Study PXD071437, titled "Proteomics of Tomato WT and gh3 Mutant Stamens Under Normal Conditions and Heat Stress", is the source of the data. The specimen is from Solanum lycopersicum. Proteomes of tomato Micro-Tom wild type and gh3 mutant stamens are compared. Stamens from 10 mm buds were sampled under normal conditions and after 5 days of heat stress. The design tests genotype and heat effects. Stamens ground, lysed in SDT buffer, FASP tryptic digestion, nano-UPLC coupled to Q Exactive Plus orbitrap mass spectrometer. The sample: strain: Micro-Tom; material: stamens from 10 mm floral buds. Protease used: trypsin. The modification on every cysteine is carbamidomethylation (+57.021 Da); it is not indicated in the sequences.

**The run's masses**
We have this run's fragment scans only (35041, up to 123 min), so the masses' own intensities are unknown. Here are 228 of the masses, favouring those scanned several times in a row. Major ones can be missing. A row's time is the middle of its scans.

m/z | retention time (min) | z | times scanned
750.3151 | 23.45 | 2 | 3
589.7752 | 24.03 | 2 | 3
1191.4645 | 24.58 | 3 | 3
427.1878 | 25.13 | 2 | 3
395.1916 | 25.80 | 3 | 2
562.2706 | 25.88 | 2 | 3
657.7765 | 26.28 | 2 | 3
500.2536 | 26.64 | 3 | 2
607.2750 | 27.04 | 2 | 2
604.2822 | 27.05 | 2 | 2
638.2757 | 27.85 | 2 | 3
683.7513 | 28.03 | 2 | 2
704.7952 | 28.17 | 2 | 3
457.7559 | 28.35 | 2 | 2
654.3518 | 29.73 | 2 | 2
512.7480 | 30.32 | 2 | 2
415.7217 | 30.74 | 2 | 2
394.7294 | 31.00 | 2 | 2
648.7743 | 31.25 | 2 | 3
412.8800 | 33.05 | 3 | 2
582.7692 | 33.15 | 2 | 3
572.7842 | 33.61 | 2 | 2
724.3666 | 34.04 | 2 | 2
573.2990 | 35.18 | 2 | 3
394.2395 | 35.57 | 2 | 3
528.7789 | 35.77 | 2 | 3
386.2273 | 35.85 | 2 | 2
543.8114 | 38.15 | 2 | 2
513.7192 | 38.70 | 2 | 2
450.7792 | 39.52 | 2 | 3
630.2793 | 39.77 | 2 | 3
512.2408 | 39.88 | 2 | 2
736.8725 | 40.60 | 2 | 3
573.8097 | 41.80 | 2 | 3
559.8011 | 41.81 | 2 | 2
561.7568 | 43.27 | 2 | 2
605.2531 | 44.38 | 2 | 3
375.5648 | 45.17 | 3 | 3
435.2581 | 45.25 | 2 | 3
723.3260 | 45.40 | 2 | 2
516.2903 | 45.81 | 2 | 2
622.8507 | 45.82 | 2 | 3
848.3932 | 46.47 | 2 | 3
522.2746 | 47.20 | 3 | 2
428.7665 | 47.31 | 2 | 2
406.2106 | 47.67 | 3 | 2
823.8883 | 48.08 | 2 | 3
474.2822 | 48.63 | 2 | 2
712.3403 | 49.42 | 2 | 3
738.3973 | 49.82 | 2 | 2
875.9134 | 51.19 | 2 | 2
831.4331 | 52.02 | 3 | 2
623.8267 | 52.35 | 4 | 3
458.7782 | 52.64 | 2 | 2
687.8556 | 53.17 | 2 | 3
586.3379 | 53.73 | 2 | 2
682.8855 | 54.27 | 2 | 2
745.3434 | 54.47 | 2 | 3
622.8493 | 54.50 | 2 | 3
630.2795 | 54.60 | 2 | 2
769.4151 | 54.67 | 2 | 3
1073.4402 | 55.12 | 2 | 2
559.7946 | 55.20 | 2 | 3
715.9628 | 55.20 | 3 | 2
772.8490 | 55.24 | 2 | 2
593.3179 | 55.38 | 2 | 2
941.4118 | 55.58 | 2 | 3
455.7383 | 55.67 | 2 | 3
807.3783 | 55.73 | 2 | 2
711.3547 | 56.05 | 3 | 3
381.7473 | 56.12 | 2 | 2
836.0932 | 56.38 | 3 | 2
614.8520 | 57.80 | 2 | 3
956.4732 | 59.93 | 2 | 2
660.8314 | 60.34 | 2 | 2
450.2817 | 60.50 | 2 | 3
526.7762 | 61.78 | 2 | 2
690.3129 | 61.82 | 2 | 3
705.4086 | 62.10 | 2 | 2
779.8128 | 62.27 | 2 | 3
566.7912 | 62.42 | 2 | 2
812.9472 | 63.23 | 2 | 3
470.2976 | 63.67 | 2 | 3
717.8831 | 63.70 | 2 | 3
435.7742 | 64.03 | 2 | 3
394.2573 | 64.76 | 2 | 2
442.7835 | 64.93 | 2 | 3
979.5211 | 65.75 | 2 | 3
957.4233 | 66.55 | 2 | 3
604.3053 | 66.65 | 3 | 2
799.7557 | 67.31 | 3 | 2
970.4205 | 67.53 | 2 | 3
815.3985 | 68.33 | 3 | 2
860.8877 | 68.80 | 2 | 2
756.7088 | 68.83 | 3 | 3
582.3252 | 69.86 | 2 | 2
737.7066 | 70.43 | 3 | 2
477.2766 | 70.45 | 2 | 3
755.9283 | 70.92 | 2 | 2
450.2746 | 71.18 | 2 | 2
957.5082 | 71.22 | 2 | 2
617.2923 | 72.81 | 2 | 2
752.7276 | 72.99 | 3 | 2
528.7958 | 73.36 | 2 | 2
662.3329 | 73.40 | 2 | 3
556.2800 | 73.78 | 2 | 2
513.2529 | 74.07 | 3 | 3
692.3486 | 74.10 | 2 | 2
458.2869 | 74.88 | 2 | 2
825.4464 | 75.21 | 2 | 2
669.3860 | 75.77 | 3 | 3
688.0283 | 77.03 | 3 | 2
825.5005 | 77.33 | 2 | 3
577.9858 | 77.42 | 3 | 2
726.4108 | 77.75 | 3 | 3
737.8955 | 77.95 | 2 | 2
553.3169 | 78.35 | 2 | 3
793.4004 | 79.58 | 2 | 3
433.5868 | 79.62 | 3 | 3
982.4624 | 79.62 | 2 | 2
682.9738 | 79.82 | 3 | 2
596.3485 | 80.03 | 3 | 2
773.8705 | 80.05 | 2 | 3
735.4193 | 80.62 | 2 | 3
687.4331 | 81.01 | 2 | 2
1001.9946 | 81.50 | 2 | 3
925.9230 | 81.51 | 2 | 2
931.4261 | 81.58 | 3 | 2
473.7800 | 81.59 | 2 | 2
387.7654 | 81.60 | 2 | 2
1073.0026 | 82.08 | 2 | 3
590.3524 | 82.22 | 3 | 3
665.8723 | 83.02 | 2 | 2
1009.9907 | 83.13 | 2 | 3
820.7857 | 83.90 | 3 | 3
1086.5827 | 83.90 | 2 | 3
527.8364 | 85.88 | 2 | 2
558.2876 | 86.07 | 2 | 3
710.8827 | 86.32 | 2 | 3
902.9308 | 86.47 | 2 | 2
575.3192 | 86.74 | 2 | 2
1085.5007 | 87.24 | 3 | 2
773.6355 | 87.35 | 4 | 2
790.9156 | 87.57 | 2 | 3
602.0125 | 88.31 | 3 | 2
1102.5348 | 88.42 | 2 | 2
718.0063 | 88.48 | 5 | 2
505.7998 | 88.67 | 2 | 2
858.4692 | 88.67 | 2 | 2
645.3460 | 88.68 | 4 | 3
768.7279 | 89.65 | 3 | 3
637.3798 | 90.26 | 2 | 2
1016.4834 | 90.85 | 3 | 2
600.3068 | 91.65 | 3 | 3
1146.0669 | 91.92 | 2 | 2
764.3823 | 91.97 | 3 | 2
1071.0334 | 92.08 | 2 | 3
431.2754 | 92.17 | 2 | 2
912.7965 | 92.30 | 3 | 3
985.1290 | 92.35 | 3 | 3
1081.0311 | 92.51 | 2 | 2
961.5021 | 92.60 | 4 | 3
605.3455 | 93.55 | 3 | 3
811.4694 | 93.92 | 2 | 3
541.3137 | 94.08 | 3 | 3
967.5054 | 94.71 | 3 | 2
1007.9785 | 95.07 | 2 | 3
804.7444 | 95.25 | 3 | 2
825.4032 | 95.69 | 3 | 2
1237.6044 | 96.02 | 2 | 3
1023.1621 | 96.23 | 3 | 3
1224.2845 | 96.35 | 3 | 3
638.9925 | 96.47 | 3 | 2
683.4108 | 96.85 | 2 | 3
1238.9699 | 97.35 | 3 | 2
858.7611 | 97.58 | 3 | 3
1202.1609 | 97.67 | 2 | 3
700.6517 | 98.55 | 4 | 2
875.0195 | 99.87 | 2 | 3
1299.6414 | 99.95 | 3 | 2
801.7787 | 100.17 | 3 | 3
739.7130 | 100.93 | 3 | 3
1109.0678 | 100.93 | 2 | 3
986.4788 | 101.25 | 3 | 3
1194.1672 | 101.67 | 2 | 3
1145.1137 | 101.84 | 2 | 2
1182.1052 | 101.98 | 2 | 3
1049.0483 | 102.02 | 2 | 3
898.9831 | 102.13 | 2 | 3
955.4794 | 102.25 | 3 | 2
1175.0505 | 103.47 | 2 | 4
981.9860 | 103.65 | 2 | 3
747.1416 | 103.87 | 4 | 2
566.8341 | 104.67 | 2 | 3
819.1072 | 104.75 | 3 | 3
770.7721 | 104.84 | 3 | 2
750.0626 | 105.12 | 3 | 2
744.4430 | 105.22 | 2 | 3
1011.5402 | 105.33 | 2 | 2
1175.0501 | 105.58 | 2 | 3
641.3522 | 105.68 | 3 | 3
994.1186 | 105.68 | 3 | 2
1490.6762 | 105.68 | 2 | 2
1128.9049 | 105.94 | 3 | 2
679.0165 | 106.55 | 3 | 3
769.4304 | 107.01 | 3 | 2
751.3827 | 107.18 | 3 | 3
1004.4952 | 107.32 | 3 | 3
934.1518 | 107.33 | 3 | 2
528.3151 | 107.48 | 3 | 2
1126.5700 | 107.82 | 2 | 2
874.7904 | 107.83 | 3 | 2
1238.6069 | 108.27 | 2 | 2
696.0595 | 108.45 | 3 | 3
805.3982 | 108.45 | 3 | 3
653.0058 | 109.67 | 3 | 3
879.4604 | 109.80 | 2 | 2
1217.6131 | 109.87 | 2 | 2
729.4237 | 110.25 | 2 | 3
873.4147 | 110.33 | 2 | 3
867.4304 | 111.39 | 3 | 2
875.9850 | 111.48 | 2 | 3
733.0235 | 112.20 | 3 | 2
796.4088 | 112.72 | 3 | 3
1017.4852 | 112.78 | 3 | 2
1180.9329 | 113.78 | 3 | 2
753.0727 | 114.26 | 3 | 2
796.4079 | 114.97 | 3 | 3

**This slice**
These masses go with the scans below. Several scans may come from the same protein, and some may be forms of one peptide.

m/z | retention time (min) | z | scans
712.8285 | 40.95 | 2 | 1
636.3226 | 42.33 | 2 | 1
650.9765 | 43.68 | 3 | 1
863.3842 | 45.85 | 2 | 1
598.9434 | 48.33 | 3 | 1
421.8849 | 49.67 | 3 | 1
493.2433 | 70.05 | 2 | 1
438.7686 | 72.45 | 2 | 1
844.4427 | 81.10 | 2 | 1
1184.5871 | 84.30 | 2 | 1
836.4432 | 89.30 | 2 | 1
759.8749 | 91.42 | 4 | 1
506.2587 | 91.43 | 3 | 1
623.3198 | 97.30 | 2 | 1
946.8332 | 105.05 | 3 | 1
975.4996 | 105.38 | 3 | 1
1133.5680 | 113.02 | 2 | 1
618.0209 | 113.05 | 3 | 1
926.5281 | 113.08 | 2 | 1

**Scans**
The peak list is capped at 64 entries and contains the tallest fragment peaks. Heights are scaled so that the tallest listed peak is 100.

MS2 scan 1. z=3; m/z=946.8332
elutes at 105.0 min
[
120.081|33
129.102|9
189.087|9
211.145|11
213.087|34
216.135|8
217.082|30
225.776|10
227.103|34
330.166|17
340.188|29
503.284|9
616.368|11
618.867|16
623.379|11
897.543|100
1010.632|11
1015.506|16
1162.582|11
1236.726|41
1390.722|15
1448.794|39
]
Suggested sequence: SEIMSKPELFVEPDPELPLALLDQK [fairly high]
Fragment matches:
  503.284 y4
  616.368 y5
  897.543 y8
  1010.632 y9
  1236.726 y11
  618.867 y11 2+
  1448.794 y13
  217.082 b2
  330.166 b3
  1015.506 b9
  1162.582 b10
  129.102 y1-H2O
  189.087 a2
  211.145 int. LP
  213.087 int. PD
  216.135 int. SK
  227.103 int. PE
  340.188 int. PEL
  623.379 int. PLALLD
  120.081 immonium F

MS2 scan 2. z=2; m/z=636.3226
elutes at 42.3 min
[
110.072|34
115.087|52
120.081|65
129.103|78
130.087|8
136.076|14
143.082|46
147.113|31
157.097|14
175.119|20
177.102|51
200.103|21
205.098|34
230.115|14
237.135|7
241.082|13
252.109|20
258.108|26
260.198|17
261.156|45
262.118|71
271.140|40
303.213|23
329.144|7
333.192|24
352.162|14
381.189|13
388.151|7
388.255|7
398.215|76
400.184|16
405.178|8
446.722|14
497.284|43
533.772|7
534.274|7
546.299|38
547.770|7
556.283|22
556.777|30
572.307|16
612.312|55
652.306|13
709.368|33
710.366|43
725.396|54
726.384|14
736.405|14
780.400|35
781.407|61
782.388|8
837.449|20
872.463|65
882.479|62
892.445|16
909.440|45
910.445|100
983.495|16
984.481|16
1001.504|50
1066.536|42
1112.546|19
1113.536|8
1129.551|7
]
Suggested sequence: AAQEFLDVHNK [high]
Fragment matches:
  147.113 y1
  261.156 y2
  398.215 y3
  497.284 y4
  612.312 y5
  725.396 y6
  872.463 y7
  1001.504 y8
  143.082 b2
  271.140 b3
  400.184 b4
  129.103 y1-H2O
  130.087 y1-NH3
  381.189 y3-NH3
  983.495 y8-H2O
  984.481 y8-NH3
  1112.546 y9-NH3
  556.283 y9-H2O 2+
  556.777 y9-NH3 2+
  115.087 a2
  200.103 int. AQ
  230.115 int. QE-CO
  237.135 int. VH
  252.109 int. HN
  258.108 int. QE
  329.144 int. AQE
  352.162 int. DVH
  405.178 int. QEF
  110.072 immonium H
  120.081 immonium F
Likely also present: GFGVEAYGADRK, charge 2, m/z 635.31; its peaks: b2 205.098, b3 262.118, y2 303.213, y5 546.299, y6 709.368, y7 780.400, y8 909.440

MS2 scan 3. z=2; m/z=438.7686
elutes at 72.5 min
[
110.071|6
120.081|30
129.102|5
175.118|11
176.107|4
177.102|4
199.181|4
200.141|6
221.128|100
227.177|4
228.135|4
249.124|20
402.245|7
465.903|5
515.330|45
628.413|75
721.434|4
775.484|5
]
Suggested sequence: TFIINLR [fairly high]
Fragment matches:
  175.118 y1
  402.245 y3
  515.330 y4
  628.413 y5
  775.484 y6
  249.124 b2
  221.128 a2
  199.181 int. II-CO
  200.141 int. IN-CO
  227.177 int. II
  228.135 int. IN
  120.081 immonium F

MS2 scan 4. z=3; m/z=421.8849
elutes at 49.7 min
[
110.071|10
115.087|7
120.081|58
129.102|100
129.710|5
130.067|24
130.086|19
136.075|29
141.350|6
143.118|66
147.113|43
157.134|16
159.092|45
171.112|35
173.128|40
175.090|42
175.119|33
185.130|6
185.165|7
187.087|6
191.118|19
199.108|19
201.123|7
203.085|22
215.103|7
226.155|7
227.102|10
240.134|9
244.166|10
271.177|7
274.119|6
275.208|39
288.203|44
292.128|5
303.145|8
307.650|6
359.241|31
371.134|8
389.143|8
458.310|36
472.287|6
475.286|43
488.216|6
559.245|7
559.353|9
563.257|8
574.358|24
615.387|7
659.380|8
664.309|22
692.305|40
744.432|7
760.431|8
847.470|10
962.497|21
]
Suggested sequence: MAVDSWVAEKK [high]
Fragment matches:
  147.113 y1
  275.208 y2
  475.286 y4
  574.358 y5
  760.431 y6
  847.470 y7
  962.497 y8
  203.085 b2
  129.102 y1-H2O
  130.086 y1-NH3
  175.090 a2
  371.134 int. DSW-H2O
  389.143 int. DSW
  488.216 int. VDSW
  159.092 immonium W
Likely also present: YRENELVALR, charge 3, m/z 421.57; its peaks: y1 175.119, y2 288.203, y3 359.241, y4 458.310, b4 563.257, b5 692.305

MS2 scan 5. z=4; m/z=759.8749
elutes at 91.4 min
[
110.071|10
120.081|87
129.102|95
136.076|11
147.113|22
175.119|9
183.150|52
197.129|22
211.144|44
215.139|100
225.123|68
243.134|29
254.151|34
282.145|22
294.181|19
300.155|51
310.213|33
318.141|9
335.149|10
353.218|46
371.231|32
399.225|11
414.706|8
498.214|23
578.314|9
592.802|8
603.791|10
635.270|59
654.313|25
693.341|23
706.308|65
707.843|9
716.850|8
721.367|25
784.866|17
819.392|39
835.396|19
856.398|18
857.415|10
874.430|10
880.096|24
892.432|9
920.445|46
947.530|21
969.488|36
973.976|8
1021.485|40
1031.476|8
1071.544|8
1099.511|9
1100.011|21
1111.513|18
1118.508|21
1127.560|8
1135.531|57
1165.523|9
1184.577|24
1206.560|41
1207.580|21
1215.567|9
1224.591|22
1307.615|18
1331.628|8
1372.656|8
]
Suggested sequence: ELGVPIVMHDYLTGGFTANTTLAHYCR [high]
Fragment matches:
  175.119 y1
  335.149 y2
  498.214 y3
  635.270 y4
  318.141 y4 2+
  706.308 y5
  819.392 y6
  920.445 y7
  1021.485 y8
  1135.531 y9
  1206.560 y10
  603.791 y10 2+
  1307.615 y11
  654.313 y11 2+
  784.866 y14 2+
  835.396 y15 2+
  1099.511 y19 2+
  880.096 y23 3+
  243.134 b2
  300.155 b3
  399.225 b4
  1118.508 y9-NH3
  225.123 b2-H2O
  282.145 b3-H2O
  215.139 a2
  371.231 a4
  183.150 int. PI-CO
  197.129 int. VP
  211.144 int. PI
  254.151 int. GVP
  310.213 int. VPI
  578.314 int. PIVMH
  693.341 int. PIVMHD
  110.071 immonium H
  120.081 immonium F
  136.076 immonium Y
  1100.011 y19 2+ isotope

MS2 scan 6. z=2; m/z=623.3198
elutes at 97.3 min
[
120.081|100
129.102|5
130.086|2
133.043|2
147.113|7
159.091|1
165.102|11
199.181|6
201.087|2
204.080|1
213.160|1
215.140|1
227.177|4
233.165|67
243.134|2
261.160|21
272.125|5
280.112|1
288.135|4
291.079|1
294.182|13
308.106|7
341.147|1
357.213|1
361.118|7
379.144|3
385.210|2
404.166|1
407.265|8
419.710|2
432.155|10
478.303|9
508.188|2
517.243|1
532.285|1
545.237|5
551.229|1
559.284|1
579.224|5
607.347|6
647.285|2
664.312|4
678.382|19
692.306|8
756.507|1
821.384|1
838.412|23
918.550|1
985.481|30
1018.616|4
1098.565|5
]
Suggested sequence: FLFCAEALFK [high]
Fragment matches:
  147.113 y1
  294.182 y2
  407.265 y3
  478.303 y4
  607.347 y5
  678.382 y6
  838.412 y7
  419.710 y7 2+
  985.481 y8
  1098.565 y9
  261.160 b2
  129.102 y1-H2O
  130.086 y1-NH3
  821.384 y7-NH3
  233.165 a2
  201.087 int. AE
  272.125 int. AEA
  280.112 int. FC-CO
  308.106 int. FC
  361.118 int. CAE
  379.144 int. FCA
  385.210 int. AEAL
  432.155 int. CAEA
  508.188 int. FCAE
  120.081 immonium F
  133.043 immonium C(cam)

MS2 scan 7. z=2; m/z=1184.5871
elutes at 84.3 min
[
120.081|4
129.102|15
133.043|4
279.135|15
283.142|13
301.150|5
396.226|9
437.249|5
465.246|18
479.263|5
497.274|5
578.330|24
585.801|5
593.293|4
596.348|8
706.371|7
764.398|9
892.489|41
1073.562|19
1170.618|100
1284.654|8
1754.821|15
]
Suggested sequence: GAATLTVCFYNPPGNVIGEKPY [fairly high]
Fragment matches:
  279.135 y2
  593.293 y5
  706.371 y6
  1073.562 y10
  1170.618 y11
  585.801 y11 2+
  1284.654 y12
  1754.821 y15
  301.150 b4
  283.142 b4-H2O
  396.226 b5-H2O
  497.274 b6-H2O
  596.348 b7-H2O
  465.246 int. PPGNV
  578.330 int. PPGNVI
  120.081 immonium F
  133.043 immonium C(cam)

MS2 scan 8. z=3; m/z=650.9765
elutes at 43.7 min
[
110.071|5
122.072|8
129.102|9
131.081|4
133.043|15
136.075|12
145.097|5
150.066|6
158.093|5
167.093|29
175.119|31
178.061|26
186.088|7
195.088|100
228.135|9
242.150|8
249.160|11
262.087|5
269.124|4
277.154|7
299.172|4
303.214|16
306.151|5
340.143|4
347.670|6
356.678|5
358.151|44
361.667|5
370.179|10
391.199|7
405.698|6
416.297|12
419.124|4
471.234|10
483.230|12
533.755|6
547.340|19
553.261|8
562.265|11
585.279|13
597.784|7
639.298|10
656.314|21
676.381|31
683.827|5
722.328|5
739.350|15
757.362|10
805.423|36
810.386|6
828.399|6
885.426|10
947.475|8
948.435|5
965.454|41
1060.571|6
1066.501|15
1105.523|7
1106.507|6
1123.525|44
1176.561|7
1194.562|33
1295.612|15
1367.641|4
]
Suggested sequence: GHYLNATAGTCEEMIKR [high]
Fragment matches:
  175.119 y1
  303.214 y2
  416.297 y3
  547.340 y4
  676.381 y5
  805.423 y6
  965.454 y7
  483.230 y7 2+
  1066.501 y8
  533.755 y8 2+
  1123.525 y9
  562.265 y9 2+
  1194.562 y10
  597.784 y10 2+
  1295.612 y11
  683.827 y12 2+
  195.088 b2
  358.151 b3
  471.234 b4
  585.279 b5
  656.314 b6
  757.362 b7
  828.399 b8
  885.426 b9
  158.093 y1-NH3
  948.435 y7-NH3
  1105.523 y9-H2O
  1106.507 y9-NH3
  553.261 y9-H2O 2+
  1176.561 y10-H2O
  340.143 b3-H2O
  739.350 b7-H2O
  370.179 b7-H2O 2+
  810.386 b8-H2O
  405.698 b8-H2O 2+
  167.093 a2
  186.088 int. NA
  228.135 int. LN
  249.160 int. YL-CO
  262.087 int. TC
  277.154 int. YL
  299.172 int. LNA
  391.199 int. YLN
  419.124 int. CEE
  110.071 immonium H
  133.043 immonium C(cam)
  136.075 immonium Y

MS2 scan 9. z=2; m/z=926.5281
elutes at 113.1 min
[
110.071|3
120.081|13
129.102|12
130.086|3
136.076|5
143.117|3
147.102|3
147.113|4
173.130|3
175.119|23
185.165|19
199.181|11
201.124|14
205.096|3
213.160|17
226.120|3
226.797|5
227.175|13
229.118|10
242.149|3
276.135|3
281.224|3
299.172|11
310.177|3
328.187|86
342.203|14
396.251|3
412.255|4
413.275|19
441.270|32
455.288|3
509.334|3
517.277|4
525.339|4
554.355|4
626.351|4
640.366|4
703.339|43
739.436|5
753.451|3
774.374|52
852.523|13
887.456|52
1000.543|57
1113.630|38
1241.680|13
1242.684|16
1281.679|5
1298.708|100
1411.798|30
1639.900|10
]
Suggested sequence: IVDILGQLLIAGENVER [high]
Fragment matches:
  175.119 y1
  517.277 y4
  703.339 y6
  774.374 y7
  887.456 y8
  1000.543 y9
  1113.630 y10
  1241.680 y11
  1298.708 y12
  1411.798 y13
  1639.900 y15
  213.160 b2
  328.187 b3
  441.270 b4
  554.355 b5
  739.436 b7
  852.523 b8
  1281.679 y12-NH3
  310.177 b3-H2O
  185.165 a2
  413.275 a4
  199.181 int. IL-CO
  201.124 int. DI-CO
  227.175 int. IL
  229.118 int. DI
  242.149 int. QL
  299.172 int. LGQ
  342.203 int. DIL
  412.255 int. ILGQ
  1242.684 y11 isotope

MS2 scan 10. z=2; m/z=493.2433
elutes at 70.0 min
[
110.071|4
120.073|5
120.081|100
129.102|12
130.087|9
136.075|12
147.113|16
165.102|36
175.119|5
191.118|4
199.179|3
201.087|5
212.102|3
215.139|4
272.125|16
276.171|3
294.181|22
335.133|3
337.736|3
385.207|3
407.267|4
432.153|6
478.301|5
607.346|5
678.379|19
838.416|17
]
Compared with scan 6, this peptide measures about 260.15 Da lighter. Recurring here: scan 6's y1, y2, y3, y4, y5, y6 and y7.
Suggested sequence: FCAEALFK [high]
Fragment matches:
  147.113 y1
  294.181 y2
  407.267 y3
  478.301 y4
  607.346 y5
  678.379 y6
  838.416 y7
  129.102 y1-H2O
  130.087 y1-NH3
  276.171 y2-H2O
  201.087 int. AE
  272.125 int. AEA
  385.207 int. AEAL
  432.153 int. CAEA
  120.081 immonium F

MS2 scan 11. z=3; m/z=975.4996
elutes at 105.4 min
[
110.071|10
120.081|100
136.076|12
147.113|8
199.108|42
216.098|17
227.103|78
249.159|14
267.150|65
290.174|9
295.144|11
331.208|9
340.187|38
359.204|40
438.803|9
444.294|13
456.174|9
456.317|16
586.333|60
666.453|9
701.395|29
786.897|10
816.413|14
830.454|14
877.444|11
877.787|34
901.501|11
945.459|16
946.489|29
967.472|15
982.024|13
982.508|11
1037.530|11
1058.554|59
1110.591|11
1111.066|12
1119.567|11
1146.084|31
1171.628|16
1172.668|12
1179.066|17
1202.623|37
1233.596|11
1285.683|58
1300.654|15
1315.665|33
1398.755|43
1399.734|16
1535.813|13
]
Suggested sequence: FFPELAEQALDQHLNLIEDQELGVR [high]
Fragment matches:
  331.208 y3
  444.294 y4
  701.395 y6
  816.413 y7
  945.459 y8
  1058.554 y9
  1171.628 y10
  1285.683 y11
  1398.755 y12
  1535.813 y13
  946.489 y16 2+
  982.024 y17 2+
  1146.084 y20 2+
  1202.623 y21 2+
  1315.665 y23 2+
  295.144 b2
  877.444 b15 2+
  1037.530 y18-NH3 2+
  267.150 a2
  199.108 int. PE-CO
  227.103 int. PE
  340.187 int. PEL
  110.071 immonium H
  120.081 immonium F

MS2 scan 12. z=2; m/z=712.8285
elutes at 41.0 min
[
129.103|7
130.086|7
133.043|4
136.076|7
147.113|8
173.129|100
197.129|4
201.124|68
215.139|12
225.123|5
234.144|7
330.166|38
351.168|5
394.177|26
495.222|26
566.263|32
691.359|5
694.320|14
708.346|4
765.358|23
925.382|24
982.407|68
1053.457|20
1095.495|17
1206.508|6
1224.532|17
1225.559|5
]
Suggested sequence: SIELGCAQATCSK [high]
Fragment matches:
  147.113 y1
  234.144 y2
  394.177 y3
  495.222 y4
  566.263 y5
  694.320 y6
  765.358 y7
  925.382 y8
  982.407 y9
  1095.495 y10
  1224.532 y11
  201.124 b2
  330.166 b3
  129.103 y1-H2O
  130.086 y1-NH3
  173.129 a2
  133.043 immonium C(cam)

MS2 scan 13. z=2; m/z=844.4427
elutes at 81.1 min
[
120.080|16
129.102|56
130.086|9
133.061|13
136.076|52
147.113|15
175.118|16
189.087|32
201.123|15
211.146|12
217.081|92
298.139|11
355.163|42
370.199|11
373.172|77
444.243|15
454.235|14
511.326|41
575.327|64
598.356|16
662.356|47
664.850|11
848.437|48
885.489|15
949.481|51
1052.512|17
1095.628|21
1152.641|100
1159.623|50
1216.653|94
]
Suggested sequence: SEVGVGPLTWSPM[Oxidation]LAK [high]
Fragment matches:
  147.113 y1
  575.327 y5
  662.356 y6
  848.437 y7
  949.481 y8
  1159.623 y10
  1216.653 y11
  217.081 b2
  373.172 b4
  129.102 y1-H2O
  130.086 y1-NH3
  201.123 y2-NH3
  511.326 y5-CH4SO
  598.356 y6-CH4SO
  885.489 y8-CH4SO
  1095.628 y10-CH4SO
  1152.641 y11-CH4SO
  298.139 b3-H2O
  355.163 b4-H2O
  454.235 b5-H2O
  189.087 a2
  211.146 int. PL

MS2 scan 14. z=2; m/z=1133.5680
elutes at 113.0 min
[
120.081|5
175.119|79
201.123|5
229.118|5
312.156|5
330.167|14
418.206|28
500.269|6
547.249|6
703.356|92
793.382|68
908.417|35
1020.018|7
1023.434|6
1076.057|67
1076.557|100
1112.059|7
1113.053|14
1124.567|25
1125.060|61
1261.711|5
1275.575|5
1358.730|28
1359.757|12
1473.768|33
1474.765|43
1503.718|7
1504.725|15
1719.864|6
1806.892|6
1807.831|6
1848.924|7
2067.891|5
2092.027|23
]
Suggested sequence: DITLGFVDLLRDDFVEQDR [high]
Fragment matches:
  175.119 y1
  418.206 y3
  547.249 y4
  793.382 y6
  908.417 y7
  1023.434 y8
  703.356 y11 2+
  1076.057 y18 2+
  229.118 b2
  330.167 b3
  500.269 b5
  1358.730 b12
  1473.768 b13
  1719.864 b15
  1848.924 b16
  2092.027 b18
  1275.575 y10-NH3
  1503.718 y12-NH3
  1806.892 y15-NH3
  312.156 b3-H2O
  201.123 a2
  1124.567 precursor-H2O 2+
  1125.060 precursor-NH3 2+
  120.081 immonium F
  1076.557 y18 2+ isotope
  1474.765 b13 isotope

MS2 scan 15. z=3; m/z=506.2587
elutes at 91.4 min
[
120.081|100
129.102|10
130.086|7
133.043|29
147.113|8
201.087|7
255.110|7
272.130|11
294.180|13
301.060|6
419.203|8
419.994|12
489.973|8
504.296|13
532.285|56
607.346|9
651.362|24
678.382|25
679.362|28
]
Relative to scan 6, the neutral mass is about 271.13 Da heavier. The peaks in common include that scan's y1, y2, y5 and y6. Moved by the same mass: scan 6's b2 to 532.285 (b4 here).
Suggested sequence: DRFLFCAEALFK [high]
Fragment matches:
  147.113 y1
  294.180 y2
  607.346 y5
  678.382 y6
  419.203 b3
  532.285 b4
  679.362 b5
  129.102 y1-H2O
  130.086 y1-NH3
  255.110 b2-NH3
  504.296 a4
  651.362 a5
  201.087 int. AE
  120.081 immonium F
  133.043 immonium C(cam)

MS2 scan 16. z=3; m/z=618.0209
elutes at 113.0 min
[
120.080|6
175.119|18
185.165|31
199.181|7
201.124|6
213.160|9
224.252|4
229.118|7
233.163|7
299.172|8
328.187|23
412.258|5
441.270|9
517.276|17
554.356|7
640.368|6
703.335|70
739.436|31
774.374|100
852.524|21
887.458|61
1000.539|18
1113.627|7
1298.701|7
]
Same neutral mass as scan 9, in a different charge state and at about the same time. Shared peaks include that scan's y1, y4, y6, y7, y8, y9, y10 and y12.
Suggested sequence: IVDILGQLLIAGENVER [high]
Fragment matches:
  175.119 y1
  517.276 y4
  703.335 y6
  774.374 y7
  887.458 y8
  1000.539 y9
  1113.627 y10
  1298.701 y12
  213.160 b2
  328.187 b3
  441.270 b4
  554.356 b5
  739.436 b7
  852.524 b8
  185.165 a2
  201.124 int. DI-CO
  229.118 int. DI
  299.172 int. LGQ
  412.258 int. ILGQ

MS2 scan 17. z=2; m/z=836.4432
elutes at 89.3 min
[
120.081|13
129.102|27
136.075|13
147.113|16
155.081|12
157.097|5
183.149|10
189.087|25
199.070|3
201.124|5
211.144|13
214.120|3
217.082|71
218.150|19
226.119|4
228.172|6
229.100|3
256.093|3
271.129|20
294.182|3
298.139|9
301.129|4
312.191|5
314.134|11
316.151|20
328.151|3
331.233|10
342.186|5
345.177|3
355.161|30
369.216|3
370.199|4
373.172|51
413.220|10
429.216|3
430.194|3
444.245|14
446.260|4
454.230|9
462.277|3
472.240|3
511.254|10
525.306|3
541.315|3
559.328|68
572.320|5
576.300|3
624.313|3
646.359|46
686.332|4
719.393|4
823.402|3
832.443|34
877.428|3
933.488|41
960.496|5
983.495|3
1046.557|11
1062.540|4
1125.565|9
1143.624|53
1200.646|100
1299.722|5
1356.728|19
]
Relative to scan 13, this peptide measures about 16.00 Da lighter. Shared peaks include that scan's b2, b4 and y1. Moved by the same mass: scan 13's y5 to 559.328, y6 to 646.359, y7 to 832.443, y8 to 933.488, y10 to 1143.624.
Suggested sequence: SEVGVGPLTWSPMLAK [high]
Fragment matches:
  147.113 y1
  218.150 y2
  331.233 y3
  462.277 y4
  559.328 y5
  646.359 y6
  832.443 y7
  933.488 y8
  1143.624 y10
  572.320 y10 2+
  1200.646 y11
  1299.722 y12
  1356.728 y13
  217.082 b2
  316.151 b3
  373.172 b4
  472.240 b5
  129.102 y1-H2O
  201.124 y2-NH3
  719.393 y14-H2O 2+
  199.070 b2-H2O
  298.139 b3-H2O
  355.161 b4-H2O
  454.230 b5-H2O
  511.254 b6-H2O
  189.087 a2
  345.177 a4
  444.245 a5
  155.081 int. GP
  157.097 int. VG
  183.149 int. PL-CO
  211.144 int. PL
  214.120 int. GVG
  229.100 int. PM
  294.182 int. PLT-H2O
  312.191 int. PLT
  342.186 int. PML
  369.216 int. GPLT
  413.220 int. PMLA
  429.216 int. SPML

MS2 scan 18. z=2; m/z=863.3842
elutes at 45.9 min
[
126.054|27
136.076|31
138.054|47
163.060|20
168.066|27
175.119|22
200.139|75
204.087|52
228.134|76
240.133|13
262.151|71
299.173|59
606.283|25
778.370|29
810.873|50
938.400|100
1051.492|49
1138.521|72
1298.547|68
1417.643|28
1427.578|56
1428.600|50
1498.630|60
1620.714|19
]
Suggested sequence: NLAECSLCATTQDSR [high]
Fragment matches:
  175.119 y1
  262.151 y2
  606.283 y5
  778.370 y7
  938.400 y8
  1051.492 y9
  1138.521 y10
  1298.547 y11
  1427.578 y12
  1498.630 y13
  228.134 b2
  299.173 b3
  200.139 a2

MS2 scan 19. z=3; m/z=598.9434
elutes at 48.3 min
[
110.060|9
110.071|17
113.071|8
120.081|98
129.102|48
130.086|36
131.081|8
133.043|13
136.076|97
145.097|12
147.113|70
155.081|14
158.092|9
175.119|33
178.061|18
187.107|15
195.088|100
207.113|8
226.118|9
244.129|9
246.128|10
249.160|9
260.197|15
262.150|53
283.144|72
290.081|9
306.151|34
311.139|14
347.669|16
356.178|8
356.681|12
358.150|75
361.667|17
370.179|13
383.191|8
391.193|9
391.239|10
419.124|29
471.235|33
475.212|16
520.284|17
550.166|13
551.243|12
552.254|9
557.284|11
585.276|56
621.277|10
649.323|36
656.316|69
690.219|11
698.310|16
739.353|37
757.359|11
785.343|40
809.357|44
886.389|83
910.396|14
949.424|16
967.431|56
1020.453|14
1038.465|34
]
Relative to scan 8, this peptide measures about 156.10 Da lighter. Shared peaks include scan 8's b2, b3, b4, b5, b6 and b7. Moved by the same mass: scan 8's y2 to 147.113 (y1 here), y3 to 260.197 (y2 here), y4 to 391.239 (y3 here), y5 to 520.284 (y4 here), y6 to 649.323 (y5 here).
Suggested sequence: GHYLNATAGTCEEMIK [high]
Fragment matches:
  147.113 y1
  260.197 y2
  391.239 y3
  520.284 y4
  649.323 y5
  809.357 y6
  910.396 y7
  967.431 y8
  1038.465 y9
  195.088 b2
  358.150 b3
  471.235 b4
  585.276 b5
  656.316 b6
  757.359 b7
  129.102 y1-H2O
  130.086 y1-NH3
  949.424 y8-H2O
  475.212 y8-H2O 2+
  1020.453 y9-H2O
  739.353 b7-H2O
  370.179 b7-H2O 2+
  557.284 a5
  226.118 int. ATA-H2O
  244.129 int. ATA
  290.081 int. CE
  419.124 int. CEE
  550.166 int. CEEM
  110.071 immonium H
  133.043 immonium C(cam)
  136.076 immonium Y

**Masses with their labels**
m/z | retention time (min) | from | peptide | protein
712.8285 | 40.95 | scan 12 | SIELGCAQATCSK | SCP domain-containing protein (A0A3Q7FKT4)
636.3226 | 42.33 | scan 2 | AAQEFLDVHNK | SCP domain-containing protein (A0A3Q7FKT4)
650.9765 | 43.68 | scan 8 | GHYLNATAGTCEEMIKR | rbcL
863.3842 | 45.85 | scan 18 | NLAECSLCATTQDSR | Apoptosis inhibitor 5 (A0A3Q7IAL1)
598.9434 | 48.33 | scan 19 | GHYLNATAGTCEEMIK | rbcL
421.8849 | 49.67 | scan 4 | MAVDSWVAEKK | SCP domain-containing protein (A0A3Q7FKT4)
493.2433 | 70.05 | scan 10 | FCAEALFK | rbcL
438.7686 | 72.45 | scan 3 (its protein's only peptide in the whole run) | TFIINLR | S-adenosylmethionine-dependent methyltransferase At5g38100 (A0A3Q7E782) (rests on one peptide)
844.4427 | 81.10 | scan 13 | SEVGVGPLTWSPM[Oxidation]LAK | SCP domain-containing protein (A0A3Q7FKT4)
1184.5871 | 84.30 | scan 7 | GAATLTVCFYNPPGNVIGEKPY | SCP domain-containing protein (A0A3Q7FKT4)
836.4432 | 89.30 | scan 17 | SEVGVGPLTWSPMLAK | SCP domain-containing protein (A0A3Q7FKT4)
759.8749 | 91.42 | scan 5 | ELGVPIVMHDYLTGGFTANTTLAHYCR | rbcL
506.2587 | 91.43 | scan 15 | DRFLFCAEALFK | rbcL
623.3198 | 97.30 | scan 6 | FLFCAEALFK | rbcL
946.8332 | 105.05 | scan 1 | SEIMSKPELFVEPDPELPLALLDQK | 5'-nucleotidase domain-containing protein 4 (A0A3Q7JEE7)
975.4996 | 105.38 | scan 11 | FFPELAEQALDQHLNLIEDQELGVR | Apoptosis inhibitor 5 (A0A3Q7IAL1)
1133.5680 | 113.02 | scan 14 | DITLGFVDLLRDDFVEQDR | rbcL
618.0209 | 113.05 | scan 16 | IVDILGQLLIAGENVER | Apoptosis inhibitor 5 (A0A3Q7IAL1)
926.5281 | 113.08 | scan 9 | IVDILGQLLIAGENVER | Apoptosis inhibitor 5 (A0A3Q7IAL1)

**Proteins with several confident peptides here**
- Scans 2, 4, 7, 12, 13 and 17: 5 peptides of SCP domain-containing protein (LOC101257731, A0A3Q7FKT4). These scans cover residues 41-51, 54-69, 110-120 and 146-180 of its 180 residues.
- Scans 5, 6, 8, 10, 14, 15 and 19: 7 peptides of Ribulose bisphosphate carboxylase large chain (rbcL, P27065). These scans cover residues 216-227, 237-253, 259-285 and 340-358 of its 477 residues.
- Scans 9, 11, 16 and 18: 3 peptides of Apoptosis inhibitor 5 (LOC101263471, A0A3Q7IAL1). These scans cover residues 58-82, 103-119 and 304-318 of its 550 residues.